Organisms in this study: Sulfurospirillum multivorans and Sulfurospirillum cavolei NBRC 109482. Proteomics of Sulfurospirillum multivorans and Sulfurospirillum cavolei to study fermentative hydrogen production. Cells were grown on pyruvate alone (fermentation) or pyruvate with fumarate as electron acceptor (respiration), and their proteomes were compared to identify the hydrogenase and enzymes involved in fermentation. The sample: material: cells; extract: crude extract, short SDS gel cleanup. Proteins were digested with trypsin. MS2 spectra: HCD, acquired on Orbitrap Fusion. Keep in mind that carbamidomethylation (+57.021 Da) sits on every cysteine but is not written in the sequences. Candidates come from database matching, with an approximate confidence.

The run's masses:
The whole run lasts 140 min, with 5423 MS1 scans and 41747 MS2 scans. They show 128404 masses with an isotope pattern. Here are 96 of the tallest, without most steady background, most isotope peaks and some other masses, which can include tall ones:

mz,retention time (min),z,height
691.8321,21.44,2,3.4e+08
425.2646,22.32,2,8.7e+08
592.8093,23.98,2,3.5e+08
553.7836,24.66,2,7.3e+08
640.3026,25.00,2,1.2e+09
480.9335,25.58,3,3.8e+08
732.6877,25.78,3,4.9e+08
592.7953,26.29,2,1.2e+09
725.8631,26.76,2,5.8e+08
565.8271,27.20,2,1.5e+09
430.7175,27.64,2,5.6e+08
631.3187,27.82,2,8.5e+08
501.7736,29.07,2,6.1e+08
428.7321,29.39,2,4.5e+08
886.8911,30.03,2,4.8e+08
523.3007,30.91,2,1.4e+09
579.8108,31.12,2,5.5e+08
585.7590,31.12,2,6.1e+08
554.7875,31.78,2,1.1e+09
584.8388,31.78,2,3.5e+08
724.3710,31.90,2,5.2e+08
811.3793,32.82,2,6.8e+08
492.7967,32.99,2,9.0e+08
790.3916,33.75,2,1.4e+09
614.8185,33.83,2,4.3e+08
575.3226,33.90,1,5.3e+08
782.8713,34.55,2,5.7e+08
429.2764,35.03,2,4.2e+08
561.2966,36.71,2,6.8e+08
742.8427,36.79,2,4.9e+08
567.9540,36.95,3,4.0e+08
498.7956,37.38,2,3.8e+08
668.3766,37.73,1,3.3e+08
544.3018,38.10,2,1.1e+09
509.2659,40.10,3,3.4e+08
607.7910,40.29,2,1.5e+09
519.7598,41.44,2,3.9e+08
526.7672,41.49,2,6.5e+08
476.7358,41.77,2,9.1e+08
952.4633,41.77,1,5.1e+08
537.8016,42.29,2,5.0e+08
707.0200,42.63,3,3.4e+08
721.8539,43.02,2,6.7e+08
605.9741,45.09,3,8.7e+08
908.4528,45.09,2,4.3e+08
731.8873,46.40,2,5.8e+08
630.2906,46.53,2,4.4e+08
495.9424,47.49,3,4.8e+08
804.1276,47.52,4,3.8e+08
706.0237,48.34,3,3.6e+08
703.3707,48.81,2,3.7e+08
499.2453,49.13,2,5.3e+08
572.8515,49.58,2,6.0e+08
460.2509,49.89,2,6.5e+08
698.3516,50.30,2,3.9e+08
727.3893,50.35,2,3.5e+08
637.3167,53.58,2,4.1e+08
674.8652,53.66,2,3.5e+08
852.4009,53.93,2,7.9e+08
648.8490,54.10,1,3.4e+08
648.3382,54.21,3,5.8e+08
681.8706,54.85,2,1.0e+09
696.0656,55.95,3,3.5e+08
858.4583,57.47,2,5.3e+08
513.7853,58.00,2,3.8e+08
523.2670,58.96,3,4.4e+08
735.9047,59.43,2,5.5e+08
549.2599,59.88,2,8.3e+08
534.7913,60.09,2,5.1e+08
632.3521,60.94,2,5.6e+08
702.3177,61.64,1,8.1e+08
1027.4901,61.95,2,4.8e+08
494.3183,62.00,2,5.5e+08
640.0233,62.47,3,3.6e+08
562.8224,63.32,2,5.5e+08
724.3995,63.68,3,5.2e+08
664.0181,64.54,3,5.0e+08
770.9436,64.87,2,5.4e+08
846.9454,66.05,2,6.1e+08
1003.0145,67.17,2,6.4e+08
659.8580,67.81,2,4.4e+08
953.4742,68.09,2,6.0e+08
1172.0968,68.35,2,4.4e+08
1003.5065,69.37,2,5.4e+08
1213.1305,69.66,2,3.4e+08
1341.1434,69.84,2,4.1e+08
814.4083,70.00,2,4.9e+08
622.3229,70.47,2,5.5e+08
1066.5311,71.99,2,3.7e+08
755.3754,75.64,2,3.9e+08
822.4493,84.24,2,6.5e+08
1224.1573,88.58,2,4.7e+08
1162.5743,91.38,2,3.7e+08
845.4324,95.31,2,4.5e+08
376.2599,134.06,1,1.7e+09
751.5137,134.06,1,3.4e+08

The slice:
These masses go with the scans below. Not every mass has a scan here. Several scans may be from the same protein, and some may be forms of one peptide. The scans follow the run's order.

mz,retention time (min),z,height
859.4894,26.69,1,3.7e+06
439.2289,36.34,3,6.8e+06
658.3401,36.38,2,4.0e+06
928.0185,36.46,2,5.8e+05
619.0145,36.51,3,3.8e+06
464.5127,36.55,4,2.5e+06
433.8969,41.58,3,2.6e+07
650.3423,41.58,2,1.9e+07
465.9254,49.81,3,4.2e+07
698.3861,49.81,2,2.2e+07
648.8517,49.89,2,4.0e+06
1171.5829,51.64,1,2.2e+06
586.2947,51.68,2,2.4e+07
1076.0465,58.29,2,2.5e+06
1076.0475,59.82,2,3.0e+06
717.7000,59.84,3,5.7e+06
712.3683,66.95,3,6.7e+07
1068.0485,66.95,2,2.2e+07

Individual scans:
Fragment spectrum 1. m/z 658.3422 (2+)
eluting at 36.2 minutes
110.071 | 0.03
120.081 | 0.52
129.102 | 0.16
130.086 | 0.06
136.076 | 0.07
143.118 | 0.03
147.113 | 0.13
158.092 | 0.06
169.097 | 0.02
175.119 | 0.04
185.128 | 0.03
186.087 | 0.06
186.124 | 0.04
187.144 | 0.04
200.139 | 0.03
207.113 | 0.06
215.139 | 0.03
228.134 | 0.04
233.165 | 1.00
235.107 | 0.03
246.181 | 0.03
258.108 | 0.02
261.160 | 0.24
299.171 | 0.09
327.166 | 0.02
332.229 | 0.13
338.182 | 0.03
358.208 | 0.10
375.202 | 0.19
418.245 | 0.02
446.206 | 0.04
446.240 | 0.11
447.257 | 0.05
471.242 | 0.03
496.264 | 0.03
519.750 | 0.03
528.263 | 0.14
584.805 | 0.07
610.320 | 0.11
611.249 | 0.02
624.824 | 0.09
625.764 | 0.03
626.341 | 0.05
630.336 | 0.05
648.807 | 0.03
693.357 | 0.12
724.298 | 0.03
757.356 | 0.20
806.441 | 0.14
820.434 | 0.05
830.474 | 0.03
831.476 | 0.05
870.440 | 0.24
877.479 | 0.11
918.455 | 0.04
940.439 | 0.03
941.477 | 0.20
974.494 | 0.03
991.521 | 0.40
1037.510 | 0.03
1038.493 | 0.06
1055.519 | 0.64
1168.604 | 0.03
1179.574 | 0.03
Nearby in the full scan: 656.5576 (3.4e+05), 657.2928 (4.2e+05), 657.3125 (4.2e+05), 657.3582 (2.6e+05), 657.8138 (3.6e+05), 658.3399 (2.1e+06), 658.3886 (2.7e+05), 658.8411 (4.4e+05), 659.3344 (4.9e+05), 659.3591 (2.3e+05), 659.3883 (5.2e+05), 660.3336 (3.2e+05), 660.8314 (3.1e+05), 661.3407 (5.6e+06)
Suggested sequence: FINALM(ox)YDGKK
Probability: 0.99
Alternative assignments: none close
Source protein: Small ribosomal subunit protein uS7 (rpsG, A0AA86AK67)
Peak labels: y1 (147.113) | y3 (332.229) | y4 (447.257) | y5 (610.320) | y6 (757.356) | y7 (870.440) | y8 (941.477) | y8++ (471.242) | y9 (1055.519) | y9++ (528.263) | y10 (1168.604) | y10++ (584.805) | b2 (261.160) | b3 (375.202) | b4 (446.240) | y1-H2O (129.102) | y1-NH3 (130.086) | y6-CH4SO (693.357) | y7-CH4SO (806.441) | y8-CH4SO (877.479) | y9-CH4SO (991.521) | y9-H2O (1037.510) | y9-NH3 (1038.493) | y9-CH4SO++ (496.264) | y9-NH3++ (519.750) | a2 (233.165) | a4 (418.245) | precursor-CH4SO++ (626.341) | internal-NA-CO (158.092) | internal-AL (185.128) | internal-NA (186.087) | internal-GK (186.124) | internal-IN-CO (200.139) | internal-IN (228.134) | internal-INA (299.171) | internal-NALM(ox) (446.206) | immonium F (120.081) | immonium Y (136.076)

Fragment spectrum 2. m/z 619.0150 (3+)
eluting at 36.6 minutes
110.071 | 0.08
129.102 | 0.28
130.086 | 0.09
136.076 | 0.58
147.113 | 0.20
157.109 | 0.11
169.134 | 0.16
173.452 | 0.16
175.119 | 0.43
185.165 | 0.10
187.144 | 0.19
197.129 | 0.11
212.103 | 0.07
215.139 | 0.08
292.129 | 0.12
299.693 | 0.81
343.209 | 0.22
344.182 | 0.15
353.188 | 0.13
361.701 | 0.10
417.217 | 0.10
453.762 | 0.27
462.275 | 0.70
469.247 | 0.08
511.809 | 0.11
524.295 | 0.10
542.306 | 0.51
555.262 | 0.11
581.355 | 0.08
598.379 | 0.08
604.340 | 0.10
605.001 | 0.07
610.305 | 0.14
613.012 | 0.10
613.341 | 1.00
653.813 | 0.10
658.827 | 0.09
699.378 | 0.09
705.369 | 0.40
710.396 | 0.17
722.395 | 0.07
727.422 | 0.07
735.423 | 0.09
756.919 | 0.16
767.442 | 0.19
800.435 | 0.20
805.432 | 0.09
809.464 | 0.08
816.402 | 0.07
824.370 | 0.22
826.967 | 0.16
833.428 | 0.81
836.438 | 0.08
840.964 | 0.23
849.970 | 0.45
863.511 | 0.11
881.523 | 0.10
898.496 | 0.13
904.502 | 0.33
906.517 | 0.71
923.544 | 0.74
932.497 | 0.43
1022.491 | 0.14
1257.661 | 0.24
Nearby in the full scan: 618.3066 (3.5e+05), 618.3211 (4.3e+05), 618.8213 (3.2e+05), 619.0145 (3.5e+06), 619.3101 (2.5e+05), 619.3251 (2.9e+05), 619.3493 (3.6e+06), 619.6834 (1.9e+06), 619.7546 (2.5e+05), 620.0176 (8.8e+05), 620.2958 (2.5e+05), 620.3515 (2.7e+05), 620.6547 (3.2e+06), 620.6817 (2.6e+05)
Suggested sequence: RVGGATYQVPVEVRPAR
Probability: 0.99
Alternative assignments: none close
Source protein: Small ribosomal subunit protein uS7 (rpsG, A0AA86AK67)
Peak labels: y1 (175.119) | y3 (343.209) | y5 (598.379) | y5++ (299.693) | y6 (727.422) | y8 (923.544) | y8++ (462.275) | y9++ (511.809) | y15++ (800.435) | y16++ (849.970) | b6 (542.306) | b7 (705.369) | b7++ (353.188) | b8 (833.428) | b8++ (417.217) | b9 (932.497) | b12 (1257.661) | b14++ (756.919) | b16++ (840.964) | y1-H2O (157.109) | y5-NH3 (581.355) | y6-NH3 (710.396) | y7-NH3 (809.464) | y8-NH3 (906.517) | y8-NH3++ (453.762) | y12-NH3++ (699.378) | b6-H2O (524.295) | b7-H2O++ (344.182) | b8-NH3 (816.402) | a8 (805.432) | a9 (904.502) | precursor-H2O+++ (613.012) | precursor-NH3+++ (613.341) | internal-VP-CO (169.134) | internal-VP (197.129) | internal-YQ (292.129) | immonium Y (136.076)

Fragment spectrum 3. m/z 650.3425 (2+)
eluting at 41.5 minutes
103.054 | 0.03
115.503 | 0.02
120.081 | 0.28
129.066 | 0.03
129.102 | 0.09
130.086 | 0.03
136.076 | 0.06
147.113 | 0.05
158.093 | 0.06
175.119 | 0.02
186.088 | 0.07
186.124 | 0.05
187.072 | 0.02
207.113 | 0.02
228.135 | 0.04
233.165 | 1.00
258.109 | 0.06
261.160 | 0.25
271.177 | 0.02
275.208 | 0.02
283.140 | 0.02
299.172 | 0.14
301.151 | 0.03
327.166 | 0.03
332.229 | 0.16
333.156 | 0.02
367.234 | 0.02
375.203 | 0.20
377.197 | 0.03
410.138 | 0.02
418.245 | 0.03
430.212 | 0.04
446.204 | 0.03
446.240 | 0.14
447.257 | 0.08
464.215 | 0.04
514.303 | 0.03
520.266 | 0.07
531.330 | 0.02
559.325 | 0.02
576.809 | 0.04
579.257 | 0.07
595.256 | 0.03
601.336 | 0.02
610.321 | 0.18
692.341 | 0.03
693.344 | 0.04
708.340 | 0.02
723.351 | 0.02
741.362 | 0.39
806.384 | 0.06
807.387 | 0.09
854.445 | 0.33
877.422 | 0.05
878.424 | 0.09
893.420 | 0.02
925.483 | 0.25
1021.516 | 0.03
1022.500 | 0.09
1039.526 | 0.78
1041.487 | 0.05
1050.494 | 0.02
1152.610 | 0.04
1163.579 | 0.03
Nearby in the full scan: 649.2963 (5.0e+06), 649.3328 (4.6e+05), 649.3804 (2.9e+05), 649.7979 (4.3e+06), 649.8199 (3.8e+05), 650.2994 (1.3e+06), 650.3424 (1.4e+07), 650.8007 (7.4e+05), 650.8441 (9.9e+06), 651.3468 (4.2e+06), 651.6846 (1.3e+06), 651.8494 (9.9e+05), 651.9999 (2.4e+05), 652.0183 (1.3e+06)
Relative to scan 1, this peptide measures about 16.00 Da lighter. Recurring here: scan 1's b2, b3, b4, y1, y3, y4 and y5. Shifted by that mass, divided by the ion's charge: scan 1's y6 to 741.362, y7 to 854.445, y8 to 925.483, y9 to 1039.526, y9++ to 520.266.
Suggested sequence: FINALMYDGKK
Probability: 0.99
Alternative assignments: none close
Source protein: Small ribosomal subunit protein uS7 (rpsG, A0AA86AK67)
Peak labels: y1 (147.113) | y2 (275.208) | y3 (332.229) | y4 (447.257) | y5 (610.321) | y6 (741.362) | y7 (854.445) | y8 (925.483) | y9 (1039.526) | y9++ (520.266) | y10 (1152.610) | y10++ (576.809) | b2 (261.160) | b3 (375.203) | b4 (446.240) | b5 (559.325) | y1-H2O (129.102) | y1-NH3 (130.086) | y6-H2O (723.351) | y9-H2O (1021.516) | y9-NH3 (1022.500) | a2 (233.165) | a4 (418.245) | a5 (531.330) | internal-NA-CO (158.093) | internal-NA (186.088) | internal-GK (186.124) | internal-IN (228.135) | internal-INA (299.172) | internal-DGK (301.151) | internal-MYD (410.138) | internal-NALM (430.212) | internal-YDGK (464.215) | immonium F (120.081) | immonium Y (136.076)
Probable second peptide in the scan: AGEYANLSDMAR (2+), giving b2 (129.066) | y1 (175.119) | b3 (258.109) | y3 (377.197) | y5 (579.257) | y6 (692.341) | y7 (806.384) | y8 (877.422)

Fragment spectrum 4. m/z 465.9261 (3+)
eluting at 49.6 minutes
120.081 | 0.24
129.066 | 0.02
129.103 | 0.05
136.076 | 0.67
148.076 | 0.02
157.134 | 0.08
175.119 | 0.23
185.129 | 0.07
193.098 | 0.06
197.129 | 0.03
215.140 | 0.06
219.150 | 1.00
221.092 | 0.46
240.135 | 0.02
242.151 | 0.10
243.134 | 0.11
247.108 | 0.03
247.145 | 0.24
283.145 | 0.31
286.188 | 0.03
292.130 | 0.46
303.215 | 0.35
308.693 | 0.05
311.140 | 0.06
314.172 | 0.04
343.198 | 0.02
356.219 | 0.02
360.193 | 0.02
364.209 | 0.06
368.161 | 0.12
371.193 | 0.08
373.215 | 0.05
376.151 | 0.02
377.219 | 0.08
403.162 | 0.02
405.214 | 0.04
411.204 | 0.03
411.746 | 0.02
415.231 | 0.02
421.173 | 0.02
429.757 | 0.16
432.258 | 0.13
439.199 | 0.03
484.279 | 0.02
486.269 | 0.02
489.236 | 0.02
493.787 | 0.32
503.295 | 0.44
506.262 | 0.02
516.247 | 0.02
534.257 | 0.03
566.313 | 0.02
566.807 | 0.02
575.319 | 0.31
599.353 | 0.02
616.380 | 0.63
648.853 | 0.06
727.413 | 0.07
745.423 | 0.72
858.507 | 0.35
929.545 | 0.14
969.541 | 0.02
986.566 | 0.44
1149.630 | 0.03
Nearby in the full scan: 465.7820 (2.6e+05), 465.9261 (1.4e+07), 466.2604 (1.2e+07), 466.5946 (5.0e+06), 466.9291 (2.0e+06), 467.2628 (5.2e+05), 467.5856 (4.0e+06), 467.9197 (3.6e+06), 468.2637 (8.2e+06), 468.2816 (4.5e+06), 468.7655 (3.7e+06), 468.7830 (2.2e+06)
Suggested sequence: VFYGALELAEKR
Probability: 0.99
Alternative assignments: none close
Source protein: Small ribosomal subunit protein uS7 (rpsG, A0AA86AK67)
Peak labels: y1 (175.119) | y2 (303.215) | y3 (432.258) | y4 (503.295) | y5 (616.380) | y5++ (308.693) | y6 (745.423) | y6++ (373.215) | y7 (858.507) | y7++ (429.757) | y8 (929.545) | y9 (986.566) | y9++ (493.787) | y10 (1149.630) | y10++ (575.319) | y11++ (648.853) | b2 (247.145) | y2-NH3 (286.188) | y3-NH3 (415.231) | y4-NH3 (486.269) | y5-NH3 (599.353) | y6-H2O (727.413) | y6-H2O++ (364.209) | y9-NH3 (969.541) | y10-H2O++ (566.313) | y10-NH3++ (566.807) | a2 (219.150) | internal-GA (129.066) | internal-AL-CO (157.134) | internal-AL (185.129) | internal-YG-CO (193.098) | internal-LE-CO (215.140) | internal-YG (221.092) | internal-GAL (242.151) | internal-LE (243.134) | internal-FY-CO (283.145) | internal-YGA (292.130) | internal-FY (311.140) | internal-ALE (314.172) | internal-LEL (356.219) | internal-FYG (368.161) | internal-GALE (371.193) | internal-YGAL (405.214) | internal-FYGA (439.199) | immonium F (120.081) | immonium Y (136.076)

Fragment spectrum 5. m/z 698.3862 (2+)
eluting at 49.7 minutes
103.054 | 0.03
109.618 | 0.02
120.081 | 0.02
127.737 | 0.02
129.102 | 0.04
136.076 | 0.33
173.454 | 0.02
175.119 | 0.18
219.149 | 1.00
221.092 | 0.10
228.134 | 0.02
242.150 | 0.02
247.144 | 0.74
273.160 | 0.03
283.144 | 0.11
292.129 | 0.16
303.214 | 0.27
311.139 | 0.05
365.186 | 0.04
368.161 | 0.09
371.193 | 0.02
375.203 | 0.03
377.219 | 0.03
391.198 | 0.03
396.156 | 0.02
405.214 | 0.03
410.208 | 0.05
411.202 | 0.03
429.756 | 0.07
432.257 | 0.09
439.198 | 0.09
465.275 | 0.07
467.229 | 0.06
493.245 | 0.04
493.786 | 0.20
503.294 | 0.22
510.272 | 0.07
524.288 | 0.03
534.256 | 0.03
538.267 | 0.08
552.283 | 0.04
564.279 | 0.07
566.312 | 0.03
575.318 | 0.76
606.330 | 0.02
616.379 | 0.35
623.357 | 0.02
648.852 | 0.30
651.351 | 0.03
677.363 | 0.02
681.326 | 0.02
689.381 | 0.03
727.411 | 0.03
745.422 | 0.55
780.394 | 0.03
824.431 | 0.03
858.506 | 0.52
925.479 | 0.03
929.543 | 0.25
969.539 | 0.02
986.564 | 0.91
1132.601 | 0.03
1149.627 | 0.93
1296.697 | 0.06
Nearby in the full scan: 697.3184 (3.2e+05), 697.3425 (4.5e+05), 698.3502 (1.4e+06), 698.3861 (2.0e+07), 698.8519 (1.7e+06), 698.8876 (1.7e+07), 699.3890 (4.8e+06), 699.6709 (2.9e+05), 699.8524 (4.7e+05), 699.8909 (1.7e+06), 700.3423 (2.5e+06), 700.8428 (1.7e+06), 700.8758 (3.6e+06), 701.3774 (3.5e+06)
The same neutral mass as scan 4, at another charge and at about the same time. The peaks in common include scan 4's y7, y7++, y8, y9, y9++, y10, y10++ and y11++.
Suggested sequence: VFYGALELAEKR
Probability: 0.99
Alternative assignments: none close
Source protein: Small ribosomal subunit protein uS7 (rpsG, A0AA86AK67)
Peak labels: y1 (175.119) | y2 (303.214) | y3 (432.257) | y4 (503.294) | y5 (616.379) | y6 (745.422) | y7 (858.506) | y7++ (429.756) | y8 (929.543) | y8++ (465.275) | y9 (986.564) | y9++ (493.786) | y10 (1149.627) | y10++ (575.318) | y11 (1296.697) | y11++ (648.852) | b2 (247.144) | b3 (410.208) | b4 (467.229) | b5 (538.267) | b6 (651.351) | b7 (780.394) | y6-H2O (727.411) | y9-NH3 (969.539) | y10-NH3 (1132.601) | y10-H2O++ (566.312) | a2 (219.149) | a5 (510.272) | a6 (623.357) | precursor-H2O++ (689.381) | internal-YG (221.092) | internal-GAL (242.150) | internal-FY-CO (283.144) | internal-YGA (292.129) | internal-FY (311.139) | internal-FYG (368.161) | internal-GALE (371.193) | internal-YGAL (405.214) | internal-FYGA (439.198) | immonium F (120.081) | immonium Y (136.076)

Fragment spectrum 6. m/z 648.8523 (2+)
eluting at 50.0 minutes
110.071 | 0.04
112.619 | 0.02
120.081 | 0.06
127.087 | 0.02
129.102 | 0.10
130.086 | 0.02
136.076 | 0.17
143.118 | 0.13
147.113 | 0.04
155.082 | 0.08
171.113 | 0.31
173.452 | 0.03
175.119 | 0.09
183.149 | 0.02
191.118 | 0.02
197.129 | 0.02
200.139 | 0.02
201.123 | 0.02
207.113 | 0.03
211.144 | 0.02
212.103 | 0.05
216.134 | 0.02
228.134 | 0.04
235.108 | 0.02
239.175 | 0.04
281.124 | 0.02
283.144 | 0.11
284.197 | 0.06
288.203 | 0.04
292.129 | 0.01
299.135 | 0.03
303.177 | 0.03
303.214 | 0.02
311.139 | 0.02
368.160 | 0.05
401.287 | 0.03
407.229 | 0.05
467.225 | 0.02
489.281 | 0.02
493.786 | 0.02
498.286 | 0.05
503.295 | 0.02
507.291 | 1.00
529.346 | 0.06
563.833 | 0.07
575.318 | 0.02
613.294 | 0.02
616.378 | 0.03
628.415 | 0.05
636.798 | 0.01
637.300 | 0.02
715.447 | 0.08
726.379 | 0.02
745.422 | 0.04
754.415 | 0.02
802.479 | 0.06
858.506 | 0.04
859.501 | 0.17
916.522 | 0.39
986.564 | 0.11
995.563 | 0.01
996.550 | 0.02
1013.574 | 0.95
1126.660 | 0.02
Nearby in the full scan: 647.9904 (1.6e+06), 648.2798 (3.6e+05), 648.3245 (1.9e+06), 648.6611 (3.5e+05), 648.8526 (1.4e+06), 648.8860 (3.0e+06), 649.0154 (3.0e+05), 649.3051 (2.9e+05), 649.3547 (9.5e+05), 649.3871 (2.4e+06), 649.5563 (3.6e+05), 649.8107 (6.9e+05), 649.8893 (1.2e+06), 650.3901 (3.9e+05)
Relative to scan 4, the neutral mass is about 99.07 Da lighter. Shared peaks include that scan's y2, y4, y5, y6, y7, y9, y9++ and y10++.
Suggested sequence: FYGALELAEKR
Probability: 0.98
Alternative assignments: none close
Source protein: Small ribosomal subunit protein uS7 (rpsG, A0AA86AK67)
Peak labels: y1 (175.119) | y2 (303.214) | y4 (503.295) | y5 (616.378) | y6 (745.422) | y7 (858.506) | y9 (986.564) | y9++ (493.786) | y10++ (575.318) | b2 (311.139) | b3 (368.160) | a2 (283.144) | immonium F (120.081) | immonium Y (136.076)

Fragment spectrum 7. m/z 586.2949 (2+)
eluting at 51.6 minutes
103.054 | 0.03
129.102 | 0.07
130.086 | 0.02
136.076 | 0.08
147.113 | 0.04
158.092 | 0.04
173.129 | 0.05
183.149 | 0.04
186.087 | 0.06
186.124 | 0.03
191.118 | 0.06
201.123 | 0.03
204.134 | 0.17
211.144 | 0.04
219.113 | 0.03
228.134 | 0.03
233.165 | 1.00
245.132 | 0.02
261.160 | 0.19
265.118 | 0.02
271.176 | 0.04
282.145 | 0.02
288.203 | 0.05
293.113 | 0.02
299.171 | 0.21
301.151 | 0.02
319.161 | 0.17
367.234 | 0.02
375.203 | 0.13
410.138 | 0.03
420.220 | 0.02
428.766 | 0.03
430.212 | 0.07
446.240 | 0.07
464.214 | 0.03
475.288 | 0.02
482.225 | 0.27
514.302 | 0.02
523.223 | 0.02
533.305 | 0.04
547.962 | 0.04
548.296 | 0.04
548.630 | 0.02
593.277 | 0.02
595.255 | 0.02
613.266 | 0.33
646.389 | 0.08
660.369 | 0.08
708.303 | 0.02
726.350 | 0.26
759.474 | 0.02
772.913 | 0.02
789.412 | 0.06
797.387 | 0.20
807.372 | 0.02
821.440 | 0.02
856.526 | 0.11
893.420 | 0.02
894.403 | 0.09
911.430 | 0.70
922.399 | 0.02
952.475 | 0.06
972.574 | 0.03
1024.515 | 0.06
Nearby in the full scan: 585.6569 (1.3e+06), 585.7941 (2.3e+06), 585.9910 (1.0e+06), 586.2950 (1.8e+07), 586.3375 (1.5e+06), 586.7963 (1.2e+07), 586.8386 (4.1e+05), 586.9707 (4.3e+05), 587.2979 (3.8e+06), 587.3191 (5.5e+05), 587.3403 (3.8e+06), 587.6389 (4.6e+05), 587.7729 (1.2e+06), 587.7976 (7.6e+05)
Relative to scan 3, the neutral mass is about 128.10 Da lighter. Recurring here: scan 3's b2, b3, b4 and y1. Shifted by that mass: scan 3's y3 to 204.134 (y2 here), y4 to 319.161 (y3 here), y5 to 482.225 (y4 here), y6 to 613.266 (y5 here), y7 to 726.350 (y6 here).
Suggested sequence: FINALMYDGK
Probability: 0.99
Alternative assignments: none close
Source protein: Small ribosomal subunit protein uS7 (rpsG, A0AA86AK67)
Peak labels: y1 (147.113) | y2 (204.134) | y3 (319.161) | y4 (482.225) | y5 (613.266) | y6 (726.350) | y7 (797.387) | y8 (911.430) | y9 (1024.515) | b2 (261.160) | b3 (375.203) | b4 (446.240) | y1-H2O (129.102) | y1-NH3 (130.086) | y2-H2O (186.124) | y3-H2O (301.151) | y4-H2O (464.214) | y5-H2O (595.255) | y8-H2O (893.420) | y8-NH3 (894.403) | a2 (233.165) | internal-NA-CO (158.092) | internal-NA (186.087) | internal-IN (228.134) | internal-LM (245.132) | internal-INA (299.171) | internal-MYD (410.138) | internal-NALM (430.212) | internal-LMYD (523.223) | immonium Y (136.076)

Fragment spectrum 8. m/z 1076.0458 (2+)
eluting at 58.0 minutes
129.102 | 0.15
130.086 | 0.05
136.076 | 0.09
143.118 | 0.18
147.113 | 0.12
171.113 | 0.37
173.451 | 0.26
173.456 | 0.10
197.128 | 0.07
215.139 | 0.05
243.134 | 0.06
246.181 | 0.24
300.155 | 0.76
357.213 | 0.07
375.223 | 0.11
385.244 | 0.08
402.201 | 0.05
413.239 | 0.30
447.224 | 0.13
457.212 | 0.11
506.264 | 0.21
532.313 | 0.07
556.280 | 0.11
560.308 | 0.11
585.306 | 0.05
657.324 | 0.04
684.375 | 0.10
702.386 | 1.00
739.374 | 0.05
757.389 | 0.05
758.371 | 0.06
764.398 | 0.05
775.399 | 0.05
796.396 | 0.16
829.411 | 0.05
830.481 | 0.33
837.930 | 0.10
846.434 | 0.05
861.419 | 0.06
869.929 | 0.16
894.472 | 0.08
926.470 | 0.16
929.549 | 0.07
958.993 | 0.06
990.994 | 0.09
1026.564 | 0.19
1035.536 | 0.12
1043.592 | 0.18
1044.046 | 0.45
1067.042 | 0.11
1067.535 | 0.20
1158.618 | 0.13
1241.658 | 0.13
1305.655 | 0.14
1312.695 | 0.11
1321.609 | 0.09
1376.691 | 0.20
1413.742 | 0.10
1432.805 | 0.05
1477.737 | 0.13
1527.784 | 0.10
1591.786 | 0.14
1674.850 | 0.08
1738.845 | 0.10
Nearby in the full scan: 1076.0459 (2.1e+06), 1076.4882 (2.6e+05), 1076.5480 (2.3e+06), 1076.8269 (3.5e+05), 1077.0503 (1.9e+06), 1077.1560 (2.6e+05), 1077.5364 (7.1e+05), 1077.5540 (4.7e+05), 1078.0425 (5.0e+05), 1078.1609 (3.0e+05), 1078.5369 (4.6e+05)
Suggested sequence: GIEIFNTAM(ox)DNVKPVMEVK
Probability: 0.99
Alternative assignments: none close
Source protein: Small ribosomal subunit protein uS7 (rpsG, A0AA86AK67)
Peak labels: y1 (147.113) | y2 (246.181) | y3 (375.223) | y4 (506.264) | y6 (702.386) | y7 (830.481) | y8 (929.549) | y9 (1043.592) | y10 (1158.618) | y11 (1305.655) | y12 (1376.691) | y13 (1477.737) | y13++ (739.374) | y14 (1591.786) | y14++ (796.396) | y15 (1738.845) | y15++ (869.929) | y16++ (926.470) | y17++ (990.994) | b2 (171.113) | b3 (300.155) | b4 (413.239) | b5 (560.308) | b7 (775.399) | b8 (846.434) | b12 (1321.609) | y1-H2O (129.102) | y1-NH3 (130.086) | y3-H2O (357.213) | y6-H2O (684.375) | y9-NH3 (1026.564) | y11-CH4SO (1241.658) | y12-CH4SO (1312.695) | y13-CH4SO (1413.742) | y14-CH4SO (1527.784) | y14-CH4SO++ (764.398) | y15-CH4SO (1674.850) | y15-CH4SO++ (837.930) | y15-NH3++ (861.419) | y16-CH4SO++ (894.472) | y17-CH4SO++ (958.993) | b6-NH3 (657.324) | b7-H2O (757.389) | b7-NH3 (758.371) | b8-NH3 (829.411) | a2 (143.118) | a4 (385.244) | a5 (532.313) | precursor-CH4SO++ (1044.046) | precursor-H2O++ (1067.042) | precursor-NH3++ (1067.535) | internal-PV (197.128) | internal-IE-CO (215.139) | internal-IE (243.134) | internal-PVME (457.212) | internal-PVMEV (556.280)

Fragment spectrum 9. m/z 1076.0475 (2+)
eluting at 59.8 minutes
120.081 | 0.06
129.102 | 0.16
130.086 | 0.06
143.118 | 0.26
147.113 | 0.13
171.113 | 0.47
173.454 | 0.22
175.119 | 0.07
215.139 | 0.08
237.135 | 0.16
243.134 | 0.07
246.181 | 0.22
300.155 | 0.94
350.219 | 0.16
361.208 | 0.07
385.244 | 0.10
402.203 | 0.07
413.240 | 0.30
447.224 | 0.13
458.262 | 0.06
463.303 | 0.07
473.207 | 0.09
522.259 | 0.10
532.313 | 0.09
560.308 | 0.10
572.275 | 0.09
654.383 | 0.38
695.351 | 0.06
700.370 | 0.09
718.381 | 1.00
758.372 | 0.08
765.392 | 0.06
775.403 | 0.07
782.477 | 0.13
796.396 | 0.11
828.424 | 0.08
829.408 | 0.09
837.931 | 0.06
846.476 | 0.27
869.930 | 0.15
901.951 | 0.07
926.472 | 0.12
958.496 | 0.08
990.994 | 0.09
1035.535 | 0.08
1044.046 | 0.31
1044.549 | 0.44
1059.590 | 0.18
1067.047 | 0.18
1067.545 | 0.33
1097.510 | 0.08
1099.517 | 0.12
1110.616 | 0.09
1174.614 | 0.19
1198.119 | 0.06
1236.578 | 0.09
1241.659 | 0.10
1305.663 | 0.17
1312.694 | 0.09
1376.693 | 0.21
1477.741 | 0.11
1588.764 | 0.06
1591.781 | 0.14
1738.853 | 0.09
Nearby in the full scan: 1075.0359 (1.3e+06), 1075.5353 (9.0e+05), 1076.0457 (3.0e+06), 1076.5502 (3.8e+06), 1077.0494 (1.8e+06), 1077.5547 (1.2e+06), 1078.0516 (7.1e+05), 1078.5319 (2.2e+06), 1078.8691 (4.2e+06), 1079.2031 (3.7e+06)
Same precursor as scan 8, but 2 min later. A modification may sit on another residue here, which would move the fragments between the two sites. Recurring here: that scan's y12, y13, y14, y14++, y15, y15++, y16++ and y17++.
Suggested sequence: GIEIFNTAMDNVKPVM(ox)EVK
Probability: 0.99
Alternative assignments: none close
Source protein: Small ribosomal subunit protein uS7 (rpsG, A0AA86AK67)
Peak labels: y1 (147.113) | y2 (246.181) | y4 (522.259) | y6 (718.381) | y7 (846.476) | y9 (1059.590) | y10 (1174.614) | y11 (1305.663) | y12 (1376.693) | y13 (1477.741) | y14 (1591.781) | y14++ (796.396) | y15 (1738.853) | y15++ (869.930) | y16++ (926.472) | y17++ (990.994) | b2 (171.113) | b3 (300.155) | b4 (413.240) | b5 (560.308) | b7 (775.403) | y1-H2O (129.102) | y1-NH3 (130.086) | y4-CH4SO (458.262) | y6-CH4SO (654.383) | y6-H2O (700.370) | y7-CH4SO (782.477) | y10-CH4SO (1110.616) | y11-CH4SO (1241.659) | y12-CH4SO (1312.694) | y15-CH4SO++ (837.931) | b7-NH3 (758.372) | b8-H2O (828.424) | b8-NH3 (829.408) | a2 (143.118) | a4 (385.244) | a5 (532.313) | precursor-CH4SO++ (1044.046) | precursor-H2O++ (1067.047) | internal-IE-CO (215.139) | internal-IE (243.134) | internal-PVM(ox)E (473.207) | internal-PVM(ox)EV (572.275) | immonium F (120.081) | precursor-CH4SO++ 13C (1044.549) | precursor-H2O++ 13C (1067.545)

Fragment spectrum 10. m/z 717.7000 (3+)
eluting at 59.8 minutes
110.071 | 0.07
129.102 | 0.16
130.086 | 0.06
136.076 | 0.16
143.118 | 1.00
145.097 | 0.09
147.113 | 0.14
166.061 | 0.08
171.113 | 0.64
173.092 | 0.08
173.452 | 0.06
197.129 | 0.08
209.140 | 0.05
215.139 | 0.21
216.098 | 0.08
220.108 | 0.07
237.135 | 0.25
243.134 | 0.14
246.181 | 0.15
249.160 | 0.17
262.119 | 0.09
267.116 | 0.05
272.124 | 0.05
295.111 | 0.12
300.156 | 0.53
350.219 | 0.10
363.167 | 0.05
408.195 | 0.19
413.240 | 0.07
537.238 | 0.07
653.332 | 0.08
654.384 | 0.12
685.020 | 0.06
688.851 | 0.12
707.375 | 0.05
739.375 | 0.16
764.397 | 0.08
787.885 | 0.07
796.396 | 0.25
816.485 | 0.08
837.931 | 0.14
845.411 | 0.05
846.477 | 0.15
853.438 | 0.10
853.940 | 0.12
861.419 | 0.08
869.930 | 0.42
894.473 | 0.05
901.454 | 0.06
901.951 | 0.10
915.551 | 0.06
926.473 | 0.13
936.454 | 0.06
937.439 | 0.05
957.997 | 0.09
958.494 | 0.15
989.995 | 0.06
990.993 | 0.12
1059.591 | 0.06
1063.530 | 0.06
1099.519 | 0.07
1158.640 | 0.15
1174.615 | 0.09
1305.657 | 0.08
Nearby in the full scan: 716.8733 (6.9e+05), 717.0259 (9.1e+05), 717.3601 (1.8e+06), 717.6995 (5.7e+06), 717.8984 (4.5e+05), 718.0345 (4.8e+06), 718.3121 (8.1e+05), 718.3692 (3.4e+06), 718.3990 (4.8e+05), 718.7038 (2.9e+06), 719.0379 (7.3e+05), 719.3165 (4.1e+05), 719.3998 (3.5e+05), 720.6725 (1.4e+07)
The same neutral mass as scan 8, in a different charge state, but 2 min later. A modification may sit on another residue here, which would move the fragments between the two sites. Recurring here: that scan's y1, y2, y11, y13++, y14++, y15++, y16++ and y17++.
Suggested sequence: GIEIFNTAMDNVKPVM(ox)EVK
Probability: 0.99
Alternative assignments: none close
Source protein: Small ribosomal subunit protein uS7 (rpsG, A0AA86AK67)
Peak labels: y1 (147.113) | y2 (246.181) | y7 (846.477) | y9 (1059.591) | y10 (1174.615) | y11 (1305.657) | y11++ (653.332) | y12++ (688.851) | y13++ (739.375) | y14++ (796.396) | y15++ (869.930) | y16++ (926.473) | y17++ (990.993) | b2 (171.113) | b3 (300.156) | b4 (413.240) | y1-H2O (129.102) | y1-NH3 (130.086) | y6-CH4SO (654.384) | y13-CH4SO++ (707.375) | y14-CH4SO++ (764.397) | y14-NH3++ (787.885) | y15-CH4SO++ (837.931) | y15-NH3++ (861.419) | y16-CH4SO++ (894.473) | a2 (143.118) | internal-TA-CO (145.097) | internal-TA (173.092) | internal-PV (197.129) | internal-IE-CO (215.139) | internal-NT (216.098) | internal-IE (243.134) | internal-FN (262.119) | internal-FNT (363.167)

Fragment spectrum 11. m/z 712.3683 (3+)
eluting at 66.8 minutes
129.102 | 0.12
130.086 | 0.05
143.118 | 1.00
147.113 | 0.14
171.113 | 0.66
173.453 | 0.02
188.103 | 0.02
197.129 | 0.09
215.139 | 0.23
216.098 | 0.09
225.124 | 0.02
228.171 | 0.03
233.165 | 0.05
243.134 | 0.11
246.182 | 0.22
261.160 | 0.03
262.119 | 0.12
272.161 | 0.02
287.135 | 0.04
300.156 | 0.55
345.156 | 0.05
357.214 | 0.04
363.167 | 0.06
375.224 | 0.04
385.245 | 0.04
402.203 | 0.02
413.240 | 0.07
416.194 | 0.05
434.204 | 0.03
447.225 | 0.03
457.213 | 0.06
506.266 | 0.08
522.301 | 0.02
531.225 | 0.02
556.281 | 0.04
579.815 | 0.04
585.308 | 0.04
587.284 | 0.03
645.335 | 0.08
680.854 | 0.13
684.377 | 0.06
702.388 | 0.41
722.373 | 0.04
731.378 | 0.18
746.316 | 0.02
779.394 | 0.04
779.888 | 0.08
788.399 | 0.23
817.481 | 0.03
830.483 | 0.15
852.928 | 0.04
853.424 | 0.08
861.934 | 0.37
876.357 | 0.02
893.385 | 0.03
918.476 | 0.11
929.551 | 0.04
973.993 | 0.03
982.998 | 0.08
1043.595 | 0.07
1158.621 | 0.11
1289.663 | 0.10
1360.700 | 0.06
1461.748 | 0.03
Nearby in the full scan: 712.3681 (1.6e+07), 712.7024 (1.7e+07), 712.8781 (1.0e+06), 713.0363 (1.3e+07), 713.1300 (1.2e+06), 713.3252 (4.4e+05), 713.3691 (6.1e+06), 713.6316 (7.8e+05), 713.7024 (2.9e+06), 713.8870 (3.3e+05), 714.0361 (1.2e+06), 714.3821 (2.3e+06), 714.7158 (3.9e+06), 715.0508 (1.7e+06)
Compared with scan 8, this peptide measures about 15.99 Da lighter. Shared peaks include scan 8's y2, y3, y4, y6, y7, y8, y9 and y10. Moved by the same mass, divided by the ion's charge: scan 8's y11 to 1289.663, y12 to 1360.700, y13 to 1461.748, y13++ to 731.378, y14++ to 788.399.
Suggested sequence: GIEIFNTAMDNVKPVMEVK
Probability: 0.99
Alternative assignments: none close
Source protein: Small ribosomal subunit protein uS7 (rpsG, A0AA86AK67)
Peak labels: y1 (147.113) | y2 (246.182) | y3 (375.224) | y4 (506.266) | y6 (702.388) | y7 (830.483) | y8 (929.551) | y9 (1043.595) | y9++ (522.301) | y10 (1158.621) | y10++ (579.815) | y11 (1289.663) | y11++ (645.335) | y12 (1360.700) | y12++ (680.854) | y13 (1461.748) | y13++ (731.378) | y14++ (788.399) | y15++ (861.934) | y16++ (918.476) | y17++ (982.998) | b2 (171.113) | b3 (300.156) | b4 (413.240) | y1-H2O (129.102) | y1-NH3 (130.086) | y2-H2O (228.171) | y3-H2O (357.214) | y6-H2O (684.377) | y13-H2O++ (722.373) | y14-H2O++ (779.394) | y14-NH3++ (779.888) | y15-H2O++ (852.928) | y15-NH3++ (853.424) | y17-H2O++ (973.993) | a2 (143.118) | a3 (272.161) | a4 (385.245) | internal-NT-CO (188.103) | internal-PV (197.129) | internal-IE-CO (215.139) | internal-NT (216.098) | internal-IE-H2O (225.124) | internal-IF-CO (233.165) | internal-IE (243.134) | internal-IF (261.160) | internal-FN (262.119) | internal-NTA (287.135) | internal-FNT-H2O (345.156) | internal-FNT (363.167) | internal-FNTA (434.204) | internal-PVME (457.213) | internal-PVMEV (556.281)

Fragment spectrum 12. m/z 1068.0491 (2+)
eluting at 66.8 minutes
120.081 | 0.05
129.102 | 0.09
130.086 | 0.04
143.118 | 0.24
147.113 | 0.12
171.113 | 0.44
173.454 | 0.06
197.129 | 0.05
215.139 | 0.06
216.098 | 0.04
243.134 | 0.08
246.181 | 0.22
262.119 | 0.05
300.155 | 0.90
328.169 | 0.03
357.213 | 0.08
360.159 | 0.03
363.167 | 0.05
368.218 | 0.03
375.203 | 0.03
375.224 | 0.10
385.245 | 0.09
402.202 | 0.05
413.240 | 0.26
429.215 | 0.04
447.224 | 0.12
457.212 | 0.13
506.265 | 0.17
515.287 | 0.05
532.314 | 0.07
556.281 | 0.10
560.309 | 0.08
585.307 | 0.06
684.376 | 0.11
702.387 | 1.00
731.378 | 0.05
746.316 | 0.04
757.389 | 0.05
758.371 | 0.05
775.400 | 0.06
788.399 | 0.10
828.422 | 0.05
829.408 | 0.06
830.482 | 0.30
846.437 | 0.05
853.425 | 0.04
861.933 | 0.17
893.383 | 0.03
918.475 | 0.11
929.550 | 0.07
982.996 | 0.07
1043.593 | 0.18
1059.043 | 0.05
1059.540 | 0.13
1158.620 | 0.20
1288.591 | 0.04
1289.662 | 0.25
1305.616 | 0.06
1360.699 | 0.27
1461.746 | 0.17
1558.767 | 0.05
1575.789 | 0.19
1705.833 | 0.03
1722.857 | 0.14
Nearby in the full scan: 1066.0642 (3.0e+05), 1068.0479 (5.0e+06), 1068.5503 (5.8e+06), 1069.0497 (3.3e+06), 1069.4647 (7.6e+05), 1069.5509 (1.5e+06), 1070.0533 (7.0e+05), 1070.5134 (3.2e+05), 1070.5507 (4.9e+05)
Same neutral mass as scan 11, at another charge and at about the same time. Shared peaks include that scan's y11, y12, y13, y13++, y14++, y15++, y16++ and y17++.
Suggested sequence: GIEIFNTAMDNVKPVMEVK
Probability: 0.99
Alternative assignments: none close
Source protein: Small ribosomal subunit protein uS7 (rpsG, A0AA86AK67)
Peak labels: y1 (147.113) | y2 (246.181) | y3 (375.224) | y4 (506.265) | y6 (702.387) | y7 (830.482) | y8 (929.550) | y9 (1043.593) | y10 (1158.620) | y11 (1289.662) | y12 (1360.699) | y13 (1461.746) | y13++ (731.378) | y14 (1575.789) | y14++ (788.399) | y15 (1722.857) | y15++ (861.933) | y16++ (918.475) | y17++ (982.996) | b2 (171.113) | b3 (300.155) | b4 (413.240) | b5 (560.309) | b7 (775.400) | b8 (846.437) | b12 (1305.616) | y1-H2O (129.102) | y1-NH3 (130.086) | y3-H2O (357.213) | y6-H2O (684.376) | y14-NH3 (1558.767) | y15-NH3 (1705.833) | y15-NH3++ (853.425) | b7-H2O (757.389) | b7-NH3 (758.371) | b8-H2O (828.422) | b8-NH3 (829.408) | b12-NH3 (1288.591) | a2 (143.118) | a4 (385.245) | a5 (532.314) | precursor-H2O++ (1059.043) | precursor-NH3++ (1059.540) | internal-PV (197.129) | internal-IE-CO (215.139) | internal-NT (216.098) | internal-IE (243.134) | internal-FN (262.119) | internal-PVM (328.169) | internal-VME (360.159) | internal-FNT (363.167) | internal-IFN (375.203) | internal-PVME (457.212) | internal-PVMEV (556.281) | immonium F (120.081)

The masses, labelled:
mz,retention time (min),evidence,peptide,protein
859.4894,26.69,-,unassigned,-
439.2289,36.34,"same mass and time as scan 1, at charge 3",FINALM(ox)YDGKK,rpsG
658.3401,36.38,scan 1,FINALM(ox)YDGKK,rpsG
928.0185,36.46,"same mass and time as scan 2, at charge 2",RVGGATYQVPVEVRPAR,rpsG
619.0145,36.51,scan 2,RVGGATYQVPVEVRPAR,rpsG
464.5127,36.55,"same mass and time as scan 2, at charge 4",RVGGATYQVPVEVRPAR,rpsG
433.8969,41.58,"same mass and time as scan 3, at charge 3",FINALMYDGKK,rpsG
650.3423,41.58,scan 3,FINALMYDGKK,rpsG
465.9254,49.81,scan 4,VFYGALELAEKR,rpsG
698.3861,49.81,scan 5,VFYGALELAEKR,rpsG
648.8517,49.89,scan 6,FYGALELAEKR,rpsG
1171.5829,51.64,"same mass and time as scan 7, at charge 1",FINALMYDGK,rpsG
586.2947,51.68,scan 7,FINALMYDGK,rpsG
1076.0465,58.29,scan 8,GIEIFNTAM(ox)DNVKPVMEVK,rpsG
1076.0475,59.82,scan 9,GIEIFNTAMDNVKPVM(ox)EVK,rpsG
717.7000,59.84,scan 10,GIEIFNTAMDNVKPVM(ox)EVK,rpsG
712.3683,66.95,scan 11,GIEIFNTAMDNVKPVMEVK,rpsG
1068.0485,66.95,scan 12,GIEIFNTAMDNVKPVMEVK,rpsG

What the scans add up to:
- Scans 1, 2, 3, 4, 5, 6, 7, 8, 9, 10, 11 and 12: 6 peptides of Small ribosomal subunit protein uS7 (rpsG, A0AA86AK67). These scans cover residues 25-35, 41-52, 58-76 and 79-95 of its 156 residues.